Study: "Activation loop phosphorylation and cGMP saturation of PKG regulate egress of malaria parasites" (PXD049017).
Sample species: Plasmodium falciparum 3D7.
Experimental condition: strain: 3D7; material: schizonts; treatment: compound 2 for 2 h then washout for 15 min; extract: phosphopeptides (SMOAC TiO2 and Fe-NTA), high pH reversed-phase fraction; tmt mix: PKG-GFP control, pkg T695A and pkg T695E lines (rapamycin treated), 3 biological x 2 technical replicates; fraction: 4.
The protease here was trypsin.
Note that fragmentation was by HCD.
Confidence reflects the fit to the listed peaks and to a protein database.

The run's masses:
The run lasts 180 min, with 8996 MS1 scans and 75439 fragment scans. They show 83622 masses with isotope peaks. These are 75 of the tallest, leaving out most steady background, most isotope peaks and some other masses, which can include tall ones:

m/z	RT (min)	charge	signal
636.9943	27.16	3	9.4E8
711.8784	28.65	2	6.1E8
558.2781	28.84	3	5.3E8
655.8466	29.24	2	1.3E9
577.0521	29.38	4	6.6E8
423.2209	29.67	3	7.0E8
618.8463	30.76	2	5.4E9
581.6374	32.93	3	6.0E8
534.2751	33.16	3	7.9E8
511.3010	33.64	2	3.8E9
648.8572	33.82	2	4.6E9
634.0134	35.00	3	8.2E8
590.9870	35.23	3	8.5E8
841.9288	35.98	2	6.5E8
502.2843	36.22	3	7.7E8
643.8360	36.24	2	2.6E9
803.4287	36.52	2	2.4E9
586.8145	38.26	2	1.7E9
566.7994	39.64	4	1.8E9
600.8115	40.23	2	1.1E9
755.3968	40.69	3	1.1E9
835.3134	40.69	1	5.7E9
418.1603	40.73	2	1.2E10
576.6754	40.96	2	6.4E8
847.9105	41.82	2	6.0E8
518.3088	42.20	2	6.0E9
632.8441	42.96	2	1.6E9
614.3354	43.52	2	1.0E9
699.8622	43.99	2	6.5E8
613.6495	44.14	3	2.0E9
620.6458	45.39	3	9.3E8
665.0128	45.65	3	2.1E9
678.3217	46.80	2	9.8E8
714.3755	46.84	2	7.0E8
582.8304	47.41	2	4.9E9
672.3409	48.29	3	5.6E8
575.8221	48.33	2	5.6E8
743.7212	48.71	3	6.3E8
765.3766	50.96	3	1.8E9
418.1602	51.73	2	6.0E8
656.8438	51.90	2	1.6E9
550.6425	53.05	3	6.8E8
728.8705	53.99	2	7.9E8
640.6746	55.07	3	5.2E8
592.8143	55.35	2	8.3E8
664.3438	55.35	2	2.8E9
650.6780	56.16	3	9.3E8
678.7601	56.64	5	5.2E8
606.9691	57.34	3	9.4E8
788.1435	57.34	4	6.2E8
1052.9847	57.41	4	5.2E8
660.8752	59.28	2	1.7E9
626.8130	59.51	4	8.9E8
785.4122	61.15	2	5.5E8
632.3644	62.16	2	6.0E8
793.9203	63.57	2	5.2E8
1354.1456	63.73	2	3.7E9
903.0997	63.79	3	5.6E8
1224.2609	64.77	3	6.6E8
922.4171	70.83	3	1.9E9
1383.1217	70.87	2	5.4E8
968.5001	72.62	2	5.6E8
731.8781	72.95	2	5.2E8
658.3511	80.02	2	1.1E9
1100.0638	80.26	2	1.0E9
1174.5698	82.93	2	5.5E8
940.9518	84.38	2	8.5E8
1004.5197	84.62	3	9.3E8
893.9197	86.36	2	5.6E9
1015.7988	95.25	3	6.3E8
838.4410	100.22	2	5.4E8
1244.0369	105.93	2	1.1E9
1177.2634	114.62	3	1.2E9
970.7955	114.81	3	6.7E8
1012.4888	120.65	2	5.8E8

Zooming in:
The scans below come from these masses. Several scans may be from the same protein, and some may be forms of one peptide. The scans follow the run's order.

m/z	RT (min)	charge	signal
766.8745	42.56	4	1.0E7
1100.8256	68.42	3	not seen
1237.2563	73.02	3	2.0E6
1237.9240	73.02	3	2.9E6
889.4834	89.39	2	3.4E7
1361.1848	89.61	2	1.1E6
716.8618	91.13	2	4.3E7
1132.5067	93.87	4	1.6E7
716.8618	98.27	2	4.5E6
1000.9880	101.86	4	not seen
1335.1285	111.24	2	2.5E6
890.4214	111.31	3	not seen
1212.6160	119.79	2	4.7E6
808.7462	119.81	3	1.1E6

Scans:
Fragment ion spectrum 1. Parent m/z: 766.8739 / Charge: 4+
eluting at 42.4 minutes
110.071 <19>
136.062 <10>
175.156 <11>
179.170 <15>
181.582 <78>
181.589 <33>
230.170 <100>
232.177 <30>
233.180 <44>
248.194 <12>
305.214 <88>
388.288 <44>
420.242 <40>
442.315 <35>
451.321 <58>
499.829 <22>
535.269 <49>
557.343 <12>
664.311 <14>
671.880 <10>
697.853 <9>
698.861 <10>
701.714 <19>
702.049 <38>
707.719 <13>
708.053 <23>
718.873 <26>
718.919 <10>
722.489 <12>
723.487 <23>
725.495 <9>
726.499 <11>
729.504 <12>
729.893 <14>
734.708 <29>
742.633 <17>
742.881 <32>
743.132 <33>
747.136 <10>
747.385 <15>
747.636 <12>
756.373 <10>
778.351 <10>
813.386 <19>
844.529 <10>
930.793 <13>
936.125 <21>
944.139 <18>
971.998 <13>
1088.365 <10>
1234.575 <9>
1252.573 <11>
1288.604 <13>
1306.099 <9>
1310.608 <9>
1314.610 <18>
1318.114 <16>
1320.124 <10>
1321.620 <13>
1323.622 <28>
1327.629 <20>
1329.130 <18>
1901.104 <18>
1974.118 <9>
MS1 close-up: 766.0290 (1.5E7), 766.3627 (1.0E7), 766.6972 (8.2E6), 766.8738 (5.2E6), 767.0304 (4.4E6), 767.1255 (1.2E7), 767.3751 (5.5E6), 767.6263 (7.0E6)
Identified fragments: 451.321 [y(1) +K(+304.21)]; 442.315 [y(2)++ +K(+304.21)]; 499.829 [y(3)++ +D]; 557.343 [y(4)++ +D]; 671.880 [y(6)++ +ND]; 420.242 [b(1) +(+304.21)-D]; 535.269 [b(2) +D]; 664.311 [b(3) +E]; 778.351 [b(4) +N]; 1314.610 [y(14)-NH3++]; 697.853 [b(7)-H3PO4++]; 305.214 [intact tag]
Best hit: (+304.21)-DDENK(+304.21)S(+79.97)DDDNDDDK(+304.21)K(+304.21), 0.99
Source protein: Protein PF3D7_1417600 (PF14_0175, Q8ILR9)

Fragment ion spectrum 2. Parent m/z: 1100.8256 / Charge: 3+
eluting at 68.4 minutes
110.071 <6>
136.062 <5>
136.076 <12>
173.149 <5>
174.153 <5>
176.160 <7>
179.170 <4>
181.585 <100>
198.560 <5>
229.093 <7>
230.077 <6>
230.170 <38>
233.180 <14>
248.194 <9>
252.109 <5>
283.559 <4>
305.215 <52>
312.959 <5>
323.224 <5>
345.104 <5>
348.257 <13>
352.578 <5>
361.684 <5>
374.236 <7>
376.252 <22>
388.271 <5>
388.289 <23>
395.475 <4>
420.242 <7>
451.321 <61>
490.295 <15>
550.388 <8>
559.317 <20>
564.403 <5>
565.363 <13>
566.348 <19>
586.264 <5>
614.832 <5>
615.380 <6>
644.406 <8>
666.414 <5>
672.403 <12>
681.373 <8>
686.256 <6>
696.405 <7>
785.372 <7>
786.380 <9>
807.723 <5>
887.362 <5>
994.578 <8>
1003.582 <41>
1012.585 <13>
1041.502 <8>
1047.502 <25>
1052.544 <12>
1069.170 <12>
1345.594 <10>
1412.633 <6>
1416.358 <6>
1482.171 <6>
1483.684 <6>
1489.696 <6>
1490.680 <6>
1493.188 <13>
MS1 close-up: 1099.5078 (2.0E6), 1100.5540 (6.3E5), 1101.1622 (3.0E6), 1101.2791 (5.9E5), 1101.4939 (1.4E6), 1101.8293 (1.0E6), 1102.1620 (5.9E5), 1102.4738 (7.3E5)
Identified fragments: 451.321 [y(1) +K(+304.21)]; 566.348 [y(2) +D]; 681.373 [y(3) +D]; 785.372 [y(12)++]; 376.252 [b(1) +(+304.21)-A]; 490.295 [b(2) +N]; 559.317 [b(3)-H3PO4]; 672.403 [b(4)-H3PO4]; 348.257 [a(1)]; 229.093 [GGN internal]; 136.076 [imm Y]; 305.215 [intact tag]
Best hit: (+304.21)-ANS(+79.97)ISNFSM(+15.99)TYDRESGGNSNSDDK(+304.21), 0.80; (+304.21)-ANSIS(+79.97)NFSM(+15.99)TYDRESGGNSNSDDK(+304.21), 0.05
The peaks do not settle the modification site.
Source protein: Kelch protein K13 (PF3D7_1343700, Q8IDQ2)

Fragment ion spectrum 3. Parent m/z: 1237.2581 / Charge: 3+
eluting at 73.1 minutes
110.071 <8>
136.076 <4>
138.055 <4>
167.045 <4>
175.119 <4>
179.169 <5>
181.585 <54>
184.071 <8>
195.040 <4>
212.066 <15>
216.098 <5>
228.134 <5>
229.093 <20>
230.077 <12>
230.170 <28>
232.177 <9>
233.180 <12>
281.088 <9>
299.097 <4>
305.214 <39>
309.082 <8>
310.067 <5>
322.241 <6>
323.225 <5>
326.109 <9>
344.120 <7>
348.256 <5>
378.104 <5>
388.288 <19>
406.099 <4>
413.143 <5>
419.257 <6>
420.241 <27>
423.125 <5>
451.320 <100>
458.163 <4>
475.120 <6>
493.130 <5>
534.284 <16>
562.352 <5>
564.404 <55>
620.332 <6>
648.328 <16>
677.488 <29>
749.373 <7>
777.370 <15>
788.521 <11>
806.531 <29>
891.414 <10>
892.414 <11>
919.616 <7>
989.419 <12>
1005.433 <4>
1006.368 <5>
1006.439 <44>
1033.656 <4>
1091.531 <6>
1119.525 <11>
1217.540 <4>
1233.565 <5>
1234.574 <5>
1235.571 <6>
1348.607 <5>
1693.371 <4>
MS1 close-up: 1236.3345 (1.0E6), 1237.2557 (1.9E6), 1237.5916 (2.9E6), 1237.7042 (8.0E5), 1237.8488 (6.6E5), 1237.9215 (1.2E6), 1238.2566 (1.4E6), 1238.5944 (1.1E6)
Identified fragments: 451.320 [y(1) +K(+304.21)]; 564.404 [y(2) +L]; 677.488 [y(3) +I]; 806.531 [y(4) +E]; 919.616 [y(5) +I]; 1033.656 [y(6) +N]; 420.241 [b(1) +(+304.21)-D]; 534.284 [b(2) +N]; 648.328 [b(3) +N]; 777.370 [b(4) +E]; 891.414 [b(5) +N]; 1006.439 [b(6) +D]; 1119.525 [b(7) +I]; 1233.565 [b(8) +N]; 788.521 [y(4)-H2O]; 989.419 [b(6)-NH3]; 620.332 [a(3)]; 749.373 [a(4)]; 1091.531 [a(7)]; 216.098 [NT internal]; 228.134 [IN internal]; 229.093 [NN internal]; 230.077 [ND internal]; 344.120 [NND internal]; 458.163 [NNND internal]; 305.214 [intact tag]; 892.414 [b(5) isotope]; 1234.574 [b(8) isotope]; 1235.571 [b(8) 2nd isotope]
Best hit: (+304.21)-DNNENDINNTNNNNNNSNNNDNIEILK(+304.21), 0.99
Source protein: Protein transport protein USE1, putative (PF3D7_0710800, Q8IBY2)

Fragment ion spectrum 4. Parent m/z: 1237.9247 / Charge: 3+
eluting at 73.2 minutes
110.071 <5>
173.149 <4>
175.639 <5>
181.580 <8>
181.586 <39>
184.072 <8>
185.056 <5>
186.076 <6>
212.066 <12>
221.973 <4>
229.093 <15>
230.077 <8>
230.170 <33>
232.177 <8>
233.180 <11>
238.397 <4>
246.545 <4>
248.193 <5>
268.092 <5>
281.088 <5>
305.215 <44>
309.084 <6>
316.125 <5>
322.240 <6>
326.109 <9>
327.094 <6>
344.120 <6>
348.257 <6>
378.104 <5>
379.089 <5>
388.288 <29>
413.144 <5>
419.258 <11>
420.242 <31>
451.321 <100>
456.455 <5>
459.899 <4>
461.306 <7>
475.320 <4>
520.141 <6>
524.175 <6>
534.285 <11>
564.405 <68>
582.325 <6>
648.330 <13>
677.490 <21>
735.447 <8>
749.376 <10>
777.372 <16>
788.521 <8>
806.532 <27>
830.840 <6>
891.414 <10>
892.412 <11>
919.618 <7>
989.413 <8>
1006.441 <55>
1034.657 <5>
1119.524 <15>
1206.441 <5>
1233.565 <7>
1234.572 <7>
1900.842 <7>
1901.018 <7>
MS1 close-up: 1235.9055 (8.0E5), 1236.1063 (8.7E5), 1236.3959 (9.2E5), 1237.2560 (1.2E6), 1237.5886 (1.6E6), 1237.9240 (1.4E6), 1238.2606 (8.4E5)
Identified fragments: 451.321 [y(1) +K(+304.21)]; 564.405 [y(2) +L]; 677.490 [y(3) +I]; 806.532 [y(4) +E]; 919.618 [y(5) +I]; 420.242 [b(1) +(+304.21)-D]; 534.285 [b(2) +N]; 648.330 [b(3) +N]; 777.372 [b(4) +E]; 891.414 [b(5) +N]; 1006.441 [b(6) +D]; 1119.524 [b(7) +I]; 1233.565 [b(8) +N]; 788.521 [y(4)-H2O]; 989.413 [b(6)-NH3]; 749.376 [a(4)]; 229.093 [NN internal]; 230.077 [ND internal]; 316.125 [NNS internal]; 344.120 [NND internal]; 305.215 [intact tag]; 892.412 [b(5) isotope]; 1234.572 [b(8) isotope]
Best hit: (+304.21)-DNNENDINNTNNNNNNSNNNDNIEILK(+304.21) isolated at M+2, 0.60; (+304.21)-DNNENDINNTNNNNNNSNNNDN(+0.98)IEILK(+304.21) isolated at M+1, 0.10; another sequence or form, 0.30
The 1 Da shift has two readings: isotope or deamidation.
Source protein: Protein transport protein USE1, putative (PF3D7_0710800, Q8IBY2), if the peptide is right

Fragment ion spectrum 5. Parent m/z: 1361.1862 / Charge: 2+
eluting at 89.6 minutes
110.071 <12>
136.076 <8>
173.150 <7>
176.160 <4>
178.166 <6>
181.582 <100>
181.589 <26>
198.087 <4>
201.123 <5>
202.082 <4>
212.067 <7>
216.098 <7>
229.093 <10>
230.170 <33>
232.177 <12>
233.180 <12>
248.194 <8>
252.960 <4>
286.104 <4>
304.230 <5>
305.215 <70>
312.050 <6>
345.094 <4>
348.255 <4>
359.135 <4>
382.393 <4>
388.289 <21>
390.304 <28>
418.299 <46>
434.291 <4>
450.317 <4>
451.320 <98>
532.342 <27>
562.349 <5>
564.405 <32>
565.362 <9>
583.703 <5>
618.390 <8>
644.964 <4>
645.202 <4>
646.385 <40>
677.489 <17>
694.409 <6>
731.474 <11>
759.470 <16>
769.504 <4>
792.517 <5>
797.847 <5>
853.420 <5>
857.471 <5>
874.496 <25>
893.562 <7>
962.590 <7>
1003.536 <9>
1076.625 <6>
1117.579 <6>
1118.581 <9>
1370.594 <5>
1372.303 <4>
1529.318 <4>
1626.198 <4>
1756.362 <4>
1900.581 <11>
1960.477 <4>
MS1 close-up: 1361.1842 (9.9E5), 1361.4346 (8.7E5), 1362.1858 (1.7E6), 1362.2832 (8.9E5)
Identified fragments: 451.320 [y(1) +K(+304.21)]; 564.405 [y(2) +I]; 677.489 [y(3) +I]; 792.517 [y(4) +D]; 893.562 [y(5) +T]; 418.299 [b(1) +(+304.21)-I]; 532.342 [b(2) +N]; 646.385 [b(3) +N]; 759.470 [b(4) +I]; 874.496 [b(5) +D]; 1003.536 [b(6) +E]; 1117.579 [b(7) +N]; 434.291 [y(1)-NH3]; 962.590 [y(6)-H3PO4]; 1076.625 [y(7)-H3PO4]; 857.471 [b(5)-NH3]; 390.304 [a(1)]; 618.390 [a(3)]; 731.474 [a(4)]; 198.087 [NT-H2O internal]; 216.098 [NT internal]; 229.093 [NN internal]; 305.215 [intact tag]
Best hit: (+304.21)-INNIDENTTNNNS(+79.97)TDIIK(+304.21), 0.90
Source protein: Protein PF3D7_1417600 (PF14_0175, Q8ILR9)

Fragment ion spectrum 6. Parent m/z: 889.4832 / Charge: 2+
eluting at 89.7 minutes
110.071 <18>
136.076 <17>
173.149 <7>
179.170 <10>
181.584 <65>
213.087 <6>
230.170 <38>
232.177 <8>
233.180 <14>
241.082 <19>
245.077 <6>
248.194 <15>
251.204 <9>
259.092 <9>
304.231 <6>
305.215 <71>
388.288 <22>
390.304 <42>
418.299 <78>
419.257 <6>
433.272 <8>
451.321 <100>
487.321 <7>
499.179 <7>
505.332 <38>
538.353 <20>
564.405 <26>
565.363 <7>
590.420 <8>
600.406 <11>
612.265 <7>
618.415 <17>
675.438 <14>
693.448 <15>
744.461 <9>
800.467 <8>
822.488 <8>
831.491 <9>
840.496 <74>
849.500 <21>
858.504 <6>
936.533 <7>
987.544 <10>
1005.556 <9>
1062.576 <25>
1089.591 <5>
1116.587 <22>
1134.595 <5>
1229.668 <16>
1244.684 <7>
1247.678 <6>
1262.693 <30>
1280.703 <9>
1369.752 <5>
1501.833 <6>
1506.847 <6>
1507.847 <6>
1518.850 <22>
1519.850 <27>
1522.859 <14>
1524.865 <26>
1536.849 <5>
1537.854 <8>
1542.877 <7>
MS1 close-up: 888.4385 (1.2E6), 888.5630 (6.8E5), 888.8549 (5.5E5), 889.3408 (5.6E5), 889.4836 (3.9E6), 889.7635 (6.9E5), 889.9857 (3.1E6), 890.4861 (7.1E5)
Identified fragments: 451.321 [y(1) +K(+304.21)]; 564.405 [y(2) +I]; 693.448 [y(3) +E]; 822.488 [y(4) +E]; 936.533 [y(5) +N]; 418.299 [b(1) +(+304.21)-I]; 505.332 [b(2) +S]; 618.415 [b(3) +I]; 675.438 [b(4) +G]; 1005.556 [y(6)-H3PO4]; 1062.576 [y(7)-H3PO4]; 1262.693 [y(9)-H3PO4]; 487.321 [b(2)-H2O]; 600.406 [b(3)-H2O]; 744.461 [b(5)-H3PO4]; 858.504 [b(6)-H3PO4]; 987.544 [b(7)-H3PO4]; 1116.587 [b(8)-H3PO4]; 1229.668 [b(9)-H3PO4]; 390.304 [a(1)]; 590.420 [a(3)]; 840.496 [precursor-H3PO4++]; 241.082 [EE-H2O internal]; 259.092 [EE internal]; 305.215 [intact tag]
Best hit: (+304.21)-ISIGS(+79.97)NEEIK(+304.21), 0.99
Source protein: Protein transport protein USE1, putative (PF3D7_0710800, Q8IBY2)

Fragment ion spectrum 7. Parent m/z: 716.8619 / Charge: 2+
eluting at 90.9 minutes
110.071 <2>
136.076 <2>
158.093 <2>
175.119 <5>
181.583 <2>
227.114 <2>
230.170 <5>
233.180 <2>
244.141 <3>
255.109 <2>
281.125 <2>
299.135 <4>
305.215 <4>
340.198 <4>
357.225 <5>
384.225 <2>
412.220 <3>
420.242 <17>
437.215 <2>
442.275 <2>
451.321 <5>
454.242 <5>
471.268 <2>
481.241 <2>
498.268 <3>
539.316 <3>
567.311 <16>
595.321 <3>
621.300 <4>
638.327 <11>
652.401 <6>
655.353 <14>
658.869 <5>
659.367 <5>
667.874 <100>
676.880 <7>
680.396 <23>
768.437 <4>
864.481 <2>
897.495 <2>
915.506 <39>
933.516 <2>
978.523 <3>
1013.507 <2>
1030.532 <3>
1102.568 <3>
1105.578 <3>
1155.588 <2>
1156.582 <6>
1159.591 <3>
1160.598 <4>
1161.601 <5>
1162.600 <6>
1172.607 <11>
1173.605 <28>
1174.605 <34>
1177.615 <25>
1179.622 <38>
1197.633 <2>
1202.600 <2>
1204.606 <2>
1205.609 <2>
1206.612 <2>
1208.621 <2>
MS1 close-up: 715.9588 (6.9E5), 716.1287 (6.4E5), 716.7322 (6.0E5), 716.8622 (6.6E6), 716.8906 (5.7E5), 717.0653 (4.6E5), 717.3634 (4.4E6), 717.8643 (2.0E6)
Identified fragments: 175.119 [y(1) +R]; 420.242 [b(1) +(+304.21)-D]; 567.311 [b(2) +F]; 680.396 [b(3) +L]; 864.481 [b(5) +PS]; 978.523 [b(6) +N]; 158.093 [y(1)-NH3]; 244.141 [y(2)-H3PO4]; 357.225 [y(3)-H3PO4]; 471.268 [y(4)-H3PO4]; 655.353 [y(6)-H3PO4]; 768.437 [y(7)-H3PO4]; 915.506 [y(8)-H3PO4]; 539.316 [a(2)]; 652.401 [a(3)]; 667.874 [precursor-H3PO4++]; 281.125 [PSN-H2O internal]; 299.135 [PSN internal]; 412.220 [LPSN internal]; 305.215 [intact tag]
Best hit: (+304.21)-DFLPSNLS(+79.97)R, 0.99
Source protein: Kelch protein K13 (PF3D7_1343700, Q8IDQ2)

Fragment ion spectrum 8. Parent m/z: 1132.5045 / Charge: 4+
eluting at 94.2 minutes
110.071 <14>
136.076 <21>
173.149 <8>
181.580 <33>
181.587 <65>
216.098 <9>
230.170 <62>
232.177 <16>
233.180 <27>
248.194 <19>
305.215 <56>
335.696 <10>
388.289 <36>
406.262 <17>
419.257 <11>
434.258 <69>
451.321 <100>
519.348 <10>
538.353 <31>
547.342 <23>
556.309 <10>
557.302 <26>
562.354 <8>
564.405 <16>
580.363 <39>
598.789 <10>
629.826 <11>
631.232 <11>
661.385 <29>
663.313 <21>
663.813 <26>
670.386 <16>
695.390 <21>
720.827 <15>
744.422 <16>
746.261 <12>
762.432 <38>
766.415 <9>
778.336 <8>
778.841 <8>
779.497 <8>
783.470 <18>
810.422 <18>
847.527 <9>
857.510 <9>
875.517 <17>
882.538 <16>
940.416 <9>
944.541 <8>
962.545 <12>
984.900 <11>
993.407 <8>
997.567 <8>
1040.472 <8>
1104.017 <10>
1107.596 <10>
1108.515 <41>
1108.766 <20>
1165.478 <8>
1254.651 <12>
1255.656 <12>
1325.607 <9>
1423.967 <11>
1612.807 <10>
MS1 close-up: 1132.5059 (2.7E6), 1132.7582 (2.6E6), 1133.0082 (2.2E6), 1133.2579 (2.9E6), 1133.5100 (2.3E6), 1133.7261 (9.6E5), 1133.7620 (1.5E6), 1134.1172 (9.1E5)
Identified fragments: 451.321 [y(1) +K(+304.21)]; 580.363 [y(2) +E]; 695.390 [y(3) +D]; 810.422 [y(4) +D]; 1040.472 [y(6) +DD]; 598.789 [y(7)++ +R]; 1325.607 [y(8) +E]; 663.313 [y(8)++]; 720.827 [y(9)++ +D]; 778.336 [y(10)++ +D]; 993.407 [y(14)++]; 434.258 [b(1) +(+304.21)-E]; 547.342 [b(2) +I]; 661.385 [b(3) +N]; 762.432 [b(4) +T]; 875.517 [b(5) +I]; 962.545 [b(6) +S]; 1254.651 [b(8) +YE]; 562.354 [y(2)-H2O]; 984.900 [y(14)-NH3++]; 744.422 [b(4)-H2O]; 857.510 [b(5)-H2O]; 944.541 [b(6)-H2O]; 1107.596 [b(7)-H2O]; 406.262 [a(1)]; 519.348 [a(2)]; 847.527 [a(5)]; 216.098 [NT internal]; 136.076 [imm Y]; 305.215 [intact tag]; 663.813 [y(8)++ isotope]; 778.841 [y(10)++ isotope]; 1255.656 [b(8) isotope]
Best hit: (+304.21)-EINTISYELEDTK(+304.21)S(+79.97)DDEEGDDDERDDDDEK(+304.21), 0.65; (+304.21)-EINTISYELEDT(+79.97)K(+304.21)SDDEEGDDDERDDDDEK(+304.21), 0.30
The peaks do not settle the modification site.
Source protein: FACT complex subunit (PF3D7_0517400, Q8I3T4)

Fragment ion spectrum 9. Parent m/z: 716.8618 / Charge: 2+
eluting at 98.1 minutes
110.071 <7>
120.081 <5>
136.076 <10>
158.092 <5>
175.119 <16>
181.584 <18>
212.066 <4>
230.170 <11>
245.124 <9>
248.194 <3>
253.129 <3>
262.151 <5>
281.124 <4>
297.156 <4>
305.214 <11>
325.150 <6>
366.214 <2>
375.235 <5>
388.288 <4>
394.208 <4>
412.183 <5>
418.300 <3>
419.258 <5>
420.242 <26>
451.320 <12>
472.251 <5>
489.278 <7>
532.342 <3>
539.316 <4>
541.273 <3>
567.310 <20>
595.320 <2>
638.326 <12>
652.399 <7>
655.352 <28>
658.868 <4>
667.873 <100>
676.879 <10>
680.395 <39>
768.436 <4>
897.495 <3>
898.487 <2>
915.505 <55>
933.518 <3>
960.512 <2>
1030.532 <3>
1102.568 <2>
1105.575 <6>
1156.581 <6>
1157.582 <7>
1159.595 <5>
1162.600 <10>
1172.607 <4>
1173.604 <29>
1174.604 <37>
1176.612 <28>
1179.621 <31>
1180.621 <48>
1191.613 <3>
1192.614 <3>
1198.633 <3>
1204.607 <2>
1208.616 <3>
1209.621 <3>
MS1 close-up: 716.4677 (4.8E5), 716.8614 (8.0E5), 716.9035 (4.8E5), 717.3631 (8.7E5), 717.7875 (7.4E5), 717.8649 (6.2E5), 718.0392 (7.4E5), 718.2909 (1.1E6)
Same precursor as scan 7, but 7 min later. A modification may sit on another residue here, which would move the fragments between the two sites. Recurring here: that scan's b(1), b(2), b(3) and y(1).
Identified fragments: 175.119 [y(1) +R]; 262.151 [y(2) +S]; 375.235 [y(3) +L]; 489.278 [y(4) +N]; 420.242 [b(1) +(+304.21)-D]; 567.310 [b(2) +F]; 680.395 [b(3) +L]; 158.092 [y(1)-NH3]; 245.124 [y(2)-NH3]; 472.251 [y(4)-NH3]; 655.352 [y(6)-H3PO4]; 768.436 [y(7)-H3PO4]; 915.505 [y(8)-H3PO4]; 960.512 [b(6)-H3PO4]; 539.316 [a(2)]; 652.399 [a(3)]; 667.873 [precursor-H3PO4++]; 120.081 [imm F]; 305.214 [intact tag]
Best hit: (+304.21)-DFLPS(+79.97)NLSR, 0.99
Source protein: Kelch protein K13 (PF3D7_1343700, Q8IDQ2)

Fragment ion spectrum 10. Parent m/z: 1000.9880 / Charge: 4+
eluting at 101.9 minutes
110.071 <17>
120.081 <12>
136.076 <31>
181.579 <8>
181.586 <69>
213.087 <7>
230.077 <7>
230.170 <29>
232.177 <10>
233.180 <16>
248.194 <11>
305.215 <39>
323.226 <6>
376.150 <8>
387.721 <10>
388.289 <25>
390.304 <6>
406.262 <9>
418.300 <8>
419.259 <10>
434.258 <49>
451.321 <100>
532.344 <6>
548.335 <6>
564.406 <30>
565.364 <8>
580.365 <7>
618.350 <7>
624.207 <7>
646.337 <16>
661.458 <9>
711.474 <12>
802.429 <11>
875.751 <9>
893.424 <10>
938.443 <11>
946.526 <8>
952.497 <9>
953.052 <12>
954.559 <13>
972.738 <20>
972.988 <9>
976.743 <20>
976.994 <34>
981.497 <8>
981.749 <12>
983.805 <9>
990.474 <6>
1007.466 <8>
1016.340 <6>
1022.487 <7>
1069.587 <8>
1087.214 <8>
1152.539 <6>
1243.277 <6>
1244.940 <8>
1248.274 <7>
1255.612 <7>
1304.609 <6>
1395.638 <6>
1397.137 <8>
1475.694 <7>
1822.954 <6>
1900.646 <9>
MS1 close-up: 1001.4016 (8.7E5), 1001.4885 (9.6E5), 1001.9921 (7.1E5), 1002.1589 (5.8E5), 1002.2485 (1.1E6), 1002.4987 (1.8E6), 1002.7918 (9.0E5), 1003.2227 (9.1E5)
Identified fragments: 451.321 [y(1) +K(+304.21)]; 564.406 [y(2) +I]; 711.474 [y(3) +F]; 954.559 [y(5) +NE]; 1069.587 [y(6) +D]; 1475.694 [y(21)++]; 434.258 [b(1) +(+304.21)-E]; 646.337 [b(3) +PD]; 938.443 [b(5) +YE]; 406.262 [a(1)]; 376.150 [PDY internal]; 120.081 [imm F]; 136.076 [imm Y]; 305.215 [intact tag]
Best hit: (+304.21)-EPDYELTYRENS(+79.97)NDRNINNPLDNEFIK(+304.21), 0.40; (+304.21)-EPDYELT(+79.97)YRENSNDRNINNPLDNEFIK(+304.21), 0.30; (+304.21)-EPDYELTY(+79.97)RENSNDRNINNPLDNEFIK(+304.21), 0.20
The peaks do not settle the modification site.
Source protein: Protein PF3D7_1417600 (PF14_0175, Q8ILR9)

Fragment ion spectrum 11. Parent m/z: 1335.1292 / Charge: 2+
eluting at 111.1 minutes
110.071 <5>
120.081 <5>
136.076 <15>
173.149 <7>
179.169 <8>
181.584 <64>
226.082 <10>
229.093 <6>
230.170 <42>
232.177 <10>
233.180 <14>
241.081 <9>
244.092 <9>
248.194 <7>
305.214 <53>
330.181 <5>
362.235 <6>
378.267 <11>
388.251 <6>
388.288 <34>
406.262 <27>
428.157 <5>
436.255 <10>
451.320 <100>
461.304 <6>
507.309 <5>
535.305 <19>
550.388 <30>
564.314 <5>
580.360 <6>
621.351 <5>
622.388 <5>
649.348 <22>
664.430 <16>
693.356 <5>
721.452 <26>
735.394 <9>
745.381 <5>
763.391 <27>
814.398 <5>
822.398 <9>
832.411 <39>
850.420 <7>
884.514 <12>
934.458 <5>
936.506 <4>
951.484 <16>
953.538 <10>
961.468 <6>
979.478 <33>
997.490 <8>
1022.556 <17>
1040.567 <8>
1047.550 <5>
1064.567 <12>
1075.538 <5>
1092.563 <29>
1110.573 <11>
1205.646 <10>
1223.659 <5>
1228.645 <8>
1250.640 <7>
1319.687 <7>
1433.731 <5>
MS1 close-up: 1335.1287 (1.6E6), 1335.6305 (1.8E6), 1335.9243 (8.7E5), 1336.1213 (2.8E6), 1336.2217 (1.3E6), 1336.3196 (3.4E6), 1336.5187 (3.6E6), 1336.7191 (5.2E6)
Identified fragments: 451.320 [y(1) +K(+304.21)]; 550.388 [y(2) +V]; 664.430 [y(3) +N]; 721.452 [y(4) +G]; 884.514 [y(5) +Y]; 406.262 [b(1) +(+304.21)-T]; 535.305 [b(2) +E]; 649.348 [b(3) +N]; 763.391 [b(4) +N]; 850.420 [b(5) +S]; 997.490 [b(6) +F]; 1110.573 [b(7) +L]; 1223.659 [b(8) +L]; 953.538 [y(6)-H3PO4]; 745.381 [b(4)-H2O]; 832.411 [b(5)-H2O]; 979.478 [b(6)-H2O]; 1092.563 [b(7)-H2O]; 1205.646 [b(8)-H2O]; 1319.687 [b(9)-H2O]; 1433.731 [b(10)-H2O]; 378.267 [a(1)]; 507.309 [a(2)]; 621.351 [a(3)]; 735.394 [a(4)]; 226.082 [EN-H2O internal]; 229.093 [NN internal]; 244.092 [EN internal]; 120.081 [imm F]; 136.076 [imm Y]; 305.214 [intact tag]
Best hit: (+304.21)-TENNSFLLNNS(+79.97)S(+79.97)YGNVK(+304.21), 0.80; (+304.21)-TENNS(+79.97)FLLNNSS(+79.97)YGNVK(+304.21), 0.15
The peaks do not settle the modification site.
Source protein: Kelch protein K13 (PF3D7_1343700, Q8IDQ2)

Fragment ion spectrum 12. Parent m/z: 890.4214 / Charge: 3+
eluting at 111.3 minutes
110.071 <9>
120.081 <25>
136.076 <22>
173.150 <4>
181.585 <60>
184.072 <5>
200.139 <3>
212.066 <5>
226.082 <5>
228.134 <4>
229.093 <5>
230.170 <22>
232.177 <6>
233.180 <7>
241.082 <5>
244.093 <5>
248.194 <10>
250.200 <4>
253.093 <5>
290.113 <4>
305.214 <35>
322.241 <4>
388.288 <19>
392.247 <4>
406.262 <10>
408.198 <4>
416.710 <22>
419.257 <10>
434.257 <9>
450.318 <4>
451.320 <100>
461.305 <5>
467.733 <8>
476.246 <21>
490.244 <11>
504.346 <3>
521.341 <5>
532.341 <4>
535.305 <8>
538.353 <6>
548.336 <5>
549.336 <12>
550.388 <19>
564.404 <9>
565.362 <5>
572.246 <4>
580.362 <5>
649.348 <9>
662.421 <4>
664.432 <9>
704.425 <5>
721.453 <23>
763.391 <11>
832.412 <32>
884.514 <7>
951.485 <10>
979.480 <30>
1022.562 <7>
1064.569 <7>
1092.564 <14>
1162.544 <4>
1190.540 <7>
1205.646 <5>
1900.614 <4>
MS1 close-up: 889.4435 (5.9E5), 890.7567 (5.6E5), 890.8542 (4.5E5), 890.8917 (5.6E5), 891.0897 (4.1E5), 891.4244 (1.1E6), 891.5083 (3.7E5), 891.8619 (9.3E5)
Identified fragments: 451.320 [y(1) +K(+304.21)]; 550.388 [y(2) +V]; 664.432 [y(3) +N]; 721.453 [y(4) +G]; 884.514 [y(5) +Y]; 406.262 [b(1) +(+304.21)-T]; 535.305 [b(2) +E]; 649.348 [b(3) +N]; 763.391 [b(4) +N]; 1190.540 [b(7) +S(+79.97)FL]; 704.425 [y(4)-NH3]; 832.412 [b(5)-H3PO4]; 979.480 [b(6)-H3PO4]; 1092.564 [b(7)-H3PO4]; 1205.646 [b(8)-H3PO4]; 1162.544 [a(7)]; 200.139 [LN-CO internal]; 226.082 [EN-H2O internal]; 228.134 [LN internal]; 229.093 [NN internal]; 244.093 [EN internal]; 120.081 [imm F]; 136.076 [imm Y]; 305.214 [intact tag]
Best hit: (+304.21)-TENNS(+79.97)FLLNNS(+79.97)SYGNVK(+304.21), 0.55; (+304.21)-TENNS(+79.97)FLLNNSS(+79.97)YGNVK(+304.21), 0.40
The peaks do not settle the modification site.
Source protein: Kelch protein K13 (PF3D7_1343700, Q8IDQ2)

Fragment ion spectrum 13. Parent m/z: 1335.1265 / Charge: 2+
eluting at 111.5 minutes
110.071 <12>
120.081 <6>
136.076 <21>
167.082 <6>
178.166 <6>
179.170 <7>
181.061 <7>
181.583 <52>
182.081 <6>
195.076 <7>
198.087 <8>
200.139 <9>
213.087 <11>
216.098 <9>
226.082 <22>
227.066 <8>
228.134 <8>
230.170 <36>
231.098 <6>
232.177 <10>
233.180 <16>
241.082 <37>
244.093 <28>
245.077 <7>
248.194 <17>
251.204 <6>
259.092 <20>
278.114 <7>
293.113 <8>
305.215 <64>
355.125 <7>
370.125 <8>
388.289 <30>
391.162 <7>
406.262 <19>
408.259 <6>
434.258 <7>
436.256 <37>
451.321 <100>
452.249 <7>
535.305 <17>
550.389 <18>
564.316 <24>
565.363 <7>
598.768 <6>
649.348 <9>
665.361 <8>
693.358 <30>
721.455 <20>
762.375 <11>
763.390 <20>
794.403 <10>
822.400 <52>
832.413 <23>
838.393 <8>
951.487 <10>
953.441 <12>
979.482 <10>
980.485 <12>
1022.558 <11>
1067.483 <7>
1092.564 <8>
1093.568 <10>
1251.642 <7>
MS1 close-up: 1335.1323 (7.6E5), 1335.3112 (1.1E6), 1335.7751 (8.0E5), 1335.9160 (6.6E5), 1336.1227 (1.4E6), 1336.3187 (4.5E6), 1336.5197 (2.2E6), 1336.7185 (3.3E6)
Identified fragments: 451.321 [y(1) +K(+304.21)]; 550.389 [y(2) +V]; 721.455 [y(4) +GN]; 406.262 [b(1) +(+304.21)-T]; 535.305 [b(2) +E]; 649.348 [b(3) +N]; 763.390 [b(4) +N]; 832.413 [b(5)-H3PO4]; 979.482 [b(6)-H3PO4]; 1092.564 [b(7)-H3PO4]; 120.081 [imm F]; 136.076 [imm Y]; 305.215 [intact tag]; 980.485 [b(6)-H3PO4 isotope]; 1093.568 [b(7)-H3PO4 isotope]
Best hit: (+304.21)-TENNS(+79.97)FLLNNS(+79.97)SYGNVK(+304.21), 0.40; (+304.21)-TENNS(+79.97)FLLNNSS(+79.97)YGNVK(+304.21), 0.30; (+304.21)-TENNS(+79.97)FLLNNSSY(+79.97)GNVK(+304.21), 0.25
The peaks do not settle the modification site.
Source protein: Kelch protein K13 (PF3D7_1343700, Q8IDQ2)

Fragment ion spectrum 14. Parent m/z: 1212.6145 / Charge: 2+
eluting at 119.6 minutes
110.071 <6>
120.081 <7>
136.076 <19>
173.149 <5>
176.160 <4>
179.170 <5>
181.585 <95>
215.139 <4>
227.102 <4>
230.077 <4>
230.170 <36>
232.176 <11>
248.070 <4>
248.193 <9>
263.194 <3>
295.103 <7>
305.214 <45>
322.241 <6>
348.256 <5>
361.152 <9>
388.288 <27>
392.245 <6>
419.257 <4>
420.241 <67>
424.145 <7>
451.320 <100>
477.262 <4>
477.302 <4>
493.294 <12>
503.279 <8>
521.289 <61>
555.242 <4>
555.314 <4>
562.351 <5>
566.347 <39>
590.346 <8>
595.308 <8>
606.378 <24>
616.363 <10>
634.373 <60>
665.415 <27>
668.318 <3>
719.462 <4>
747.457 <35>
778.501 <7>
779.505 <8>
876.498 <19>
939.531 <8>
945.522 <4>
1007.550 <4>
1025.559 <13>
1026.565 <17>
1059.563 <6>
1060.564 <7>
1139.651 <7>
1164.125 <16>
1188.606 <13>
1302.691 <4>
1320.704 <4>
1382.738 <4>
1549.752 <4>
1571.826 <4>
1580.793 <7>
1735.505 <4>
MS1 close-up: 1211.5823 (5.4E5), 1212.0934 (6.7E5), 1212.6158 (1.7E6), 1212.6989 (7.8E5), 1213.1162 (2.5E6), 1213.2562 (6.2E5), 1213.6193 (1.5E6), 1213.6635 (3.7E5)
Identified fragments: 451.320 [y(1) +K(+304.21)]; 566.347 [y(2) +D]; 665.415 [y(3) +V]; 778.501 [y(4) +I]; 1025.559 [y(6) +SC(+57.02)]; 420.241 [b(1) +(+304.21)-D]; 521.289 [b(2) +T]; 634.373 [b(3) +I]; 747.457 [b(4) +I]; 876.498 [b(5) +E]; 1007.550 [y(6)-H2O]; 503.279 [b(2)-H2O]; 616.363 [b(3)-H2O]; 945.522 [b(6)-H3PO4]; 1059.563 [b(7)-H3PO4]; 1188.606 [b(8)-H3PO4]; 392.245 [a(1)]; 493.294 [a(2)]; 606.378 [a(3)]; 719.462 [a(4)]; 215.139 [TI internal]; 248.070 [SC(+57.02) internal]; 361.152 [ISC(+57.02) internal]; 305.214 [intact tag]; 1060.564 [b(7)-H3PO4 isotope]
Best hit: (+304.21)-DTIIES(+79.97)NEISC(+57.02)IVDK(+304.21), 0.99
Source protein: Protein PF3D7_1417600 (PF14_0175, Q8ILR9)

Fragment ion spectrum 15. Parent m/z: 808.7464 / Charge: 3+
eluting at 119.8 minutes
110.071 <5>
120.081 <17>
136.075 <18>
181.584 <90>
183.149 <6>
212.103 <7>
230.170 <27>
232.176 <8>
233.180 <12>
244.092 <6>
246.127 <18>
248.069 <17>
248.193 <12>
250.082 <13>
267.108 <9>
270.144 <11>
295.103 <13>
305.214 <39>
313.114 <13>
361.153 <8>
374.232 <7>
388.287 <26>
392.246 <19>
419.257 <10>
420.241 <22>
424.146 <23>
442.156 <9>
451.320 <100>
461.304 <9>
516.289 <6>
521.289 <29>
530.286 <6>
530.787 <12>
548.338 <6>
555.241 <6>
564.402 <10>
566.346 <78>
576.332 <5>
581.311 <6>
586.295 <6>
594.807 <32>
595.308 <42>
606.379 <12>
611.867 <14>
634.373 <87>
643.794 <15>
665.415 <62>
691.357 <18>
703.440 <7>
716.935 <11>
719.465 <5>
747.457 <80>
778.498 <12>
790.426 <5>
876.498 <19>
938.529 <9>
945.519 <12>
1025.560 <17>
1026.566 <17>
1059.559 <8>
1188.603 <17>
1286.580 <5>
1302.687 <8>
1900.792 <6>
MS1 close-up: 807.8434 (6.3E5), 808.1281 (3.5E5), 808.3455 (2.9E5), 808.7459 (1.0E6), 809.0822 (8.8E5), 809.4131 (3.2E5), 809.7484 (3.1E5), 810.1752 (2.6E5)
The same neutral mass as scan 14, in a different charge state and at about the same time. The peaks in common include scan 14's b(3), b(4), b(5), y(1), y(2), y(3), y(4) and y(6).
Identified fragments: 451.320 [y(1) +K(+304.21)]; 566.346 [y(2) +D]; 665.415 [y(3) +V]; 778.498 [y(4) +I]; 938.529 [y(5) +C(+57.02)]; 1025.560 [y(6) +S]; 420.241 [b(1) +(+304.21)-D]; 521.289 [b(2) +T]; 634.373 [b(3) +I]; 747.457 [b(4) +I]; 876.498 [b(5) +E]; 1286.580 [b(8) +S(+79.97)NE]; 548.338 [y(2)-H2O]; 945.519 [b(6)-H3PO4]; 1059.559 [b(7)-H3PO4]; 1188.603 [b(8)-H3PO4]; 392.246 [a(1)]; 606.379 [a(3)]; 719.465 [a(4)]; 244.092 [NE internal]; 248.069 [SC(+57.02) internal]; 361.153 [ISC(+57.02) internal]; 305.214 [intact tag]; 1026.566 [y(6) isotope]
Best hit: (+304.21)-DTIIES(+79.97)NEISC(+57.02)IVDK(+304.21), 0.99
Source protein: Protein PF3D7_1417600 (PF14_0175, Q8ILR9)

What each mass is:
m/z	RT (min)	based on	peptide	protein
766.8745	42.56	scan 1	(+304.21)-DDENK(+304.21)S(+79.97)DDDNDDDK(+304.21)K(+304.21)	PF14_0175
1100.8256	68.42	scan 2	(+304.21)-ANS(+79.97)ISNFSM(+15.99)TYDRESGGNSNSDDK(+304.21) (site uncertain)	Kelch protein K13 (Q8IDQ2)
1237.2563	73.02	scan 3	(+304.21)-DNNENDINNTNNNNNNSNNNDNIEILK(+304.21)	Protein transport protein USE1, putative (Q8IBY2)
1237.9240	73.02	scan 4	(+304.21)-DNNENDINNTNNNNNNSNNNDNIEILK(+304.21) isolated at M+2 (uncertain)	Protein transport protein USE1, putative (Q8IBY2), if the peptide is right
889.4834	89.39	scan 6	(+304.21)-ISIGS(+79.97)NEEIK(+304.21)	Protein transport protein USE1, putative (Q8IBY2)
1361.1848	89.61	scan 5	(+304.21)-INNIDENTTNNNS(+79.97)TDIIK(+304.21)	PF14_0175
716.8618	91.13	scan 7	(+304.21)-DFLPSNLS(+79.97)R	Kelch protein K13 (Q8IDQ2)
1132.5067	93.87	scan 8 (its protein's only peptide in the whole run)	(+304.21)-EINTISYELEDTK(+304.21)S(+79.97)DDEEGDDDERDDDDEK(+304.21) (site uncertain)	FACT complex subunit (Q8I3T4) (rests on one peptide)
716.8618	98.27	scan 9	(+304.21)-DFLPS(+79.97)NLSR	Kelch protein K13 (Q8IDQ2)
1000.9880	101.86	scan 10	(+304.21)-EPDYELTYRENS(+79.97)NDRNINNPLDNEFIK(+304.21) (site uncertain)	PF14_0175
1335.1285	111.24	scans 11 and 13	(+304.21)-TENNSFLLNNS(+79.97)S(+79.97)YGNVK(+304.21) (site uncertain)	Kelch protein K13 (Q8IDQ2)
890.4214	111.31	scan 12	(+304.21)-TENNS(+79.97)FLLNNS(+79.97)SYGNVK(+304.21) (site uncertain)	Kelch protein K13 (Q8IDQ2)
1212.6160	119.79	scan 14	(+304.21)-DTIIES(+79.97)NEISC(+57.02)IVDK(+304.21)	PF14_0175
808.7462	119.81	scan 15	(+304.21)-DTIIES(+79.97)NEISC(+57.02)IVDK(+304.21)	PF14_0175

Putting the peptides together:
- Scans 1, 5, 10, 14 and 15: 4 peptides of Protein PF3D7_1417600 (PF14_0175, Q8ILR9). These scans cover residues 664-678, 2374-2391, 2554-2580 and 2778-2792 of its 4662 residues.
- Scans 2, 7, 9, 11, 12 and 13: 3 peptides of Kelch protein K13 (PF3D7_1343700, Q8IDQ2). These scans cover residues 10-33, 56-72 and 93-101 of its 726 residues.
- Scans 3 and 6: 2 peptides of Protein transport protein USE1, putative (PF3D7_0710800, Q8IBY2). These scans cover residues 158-167 and 214-240 of its 376 residues. Scan 4 may belong here too.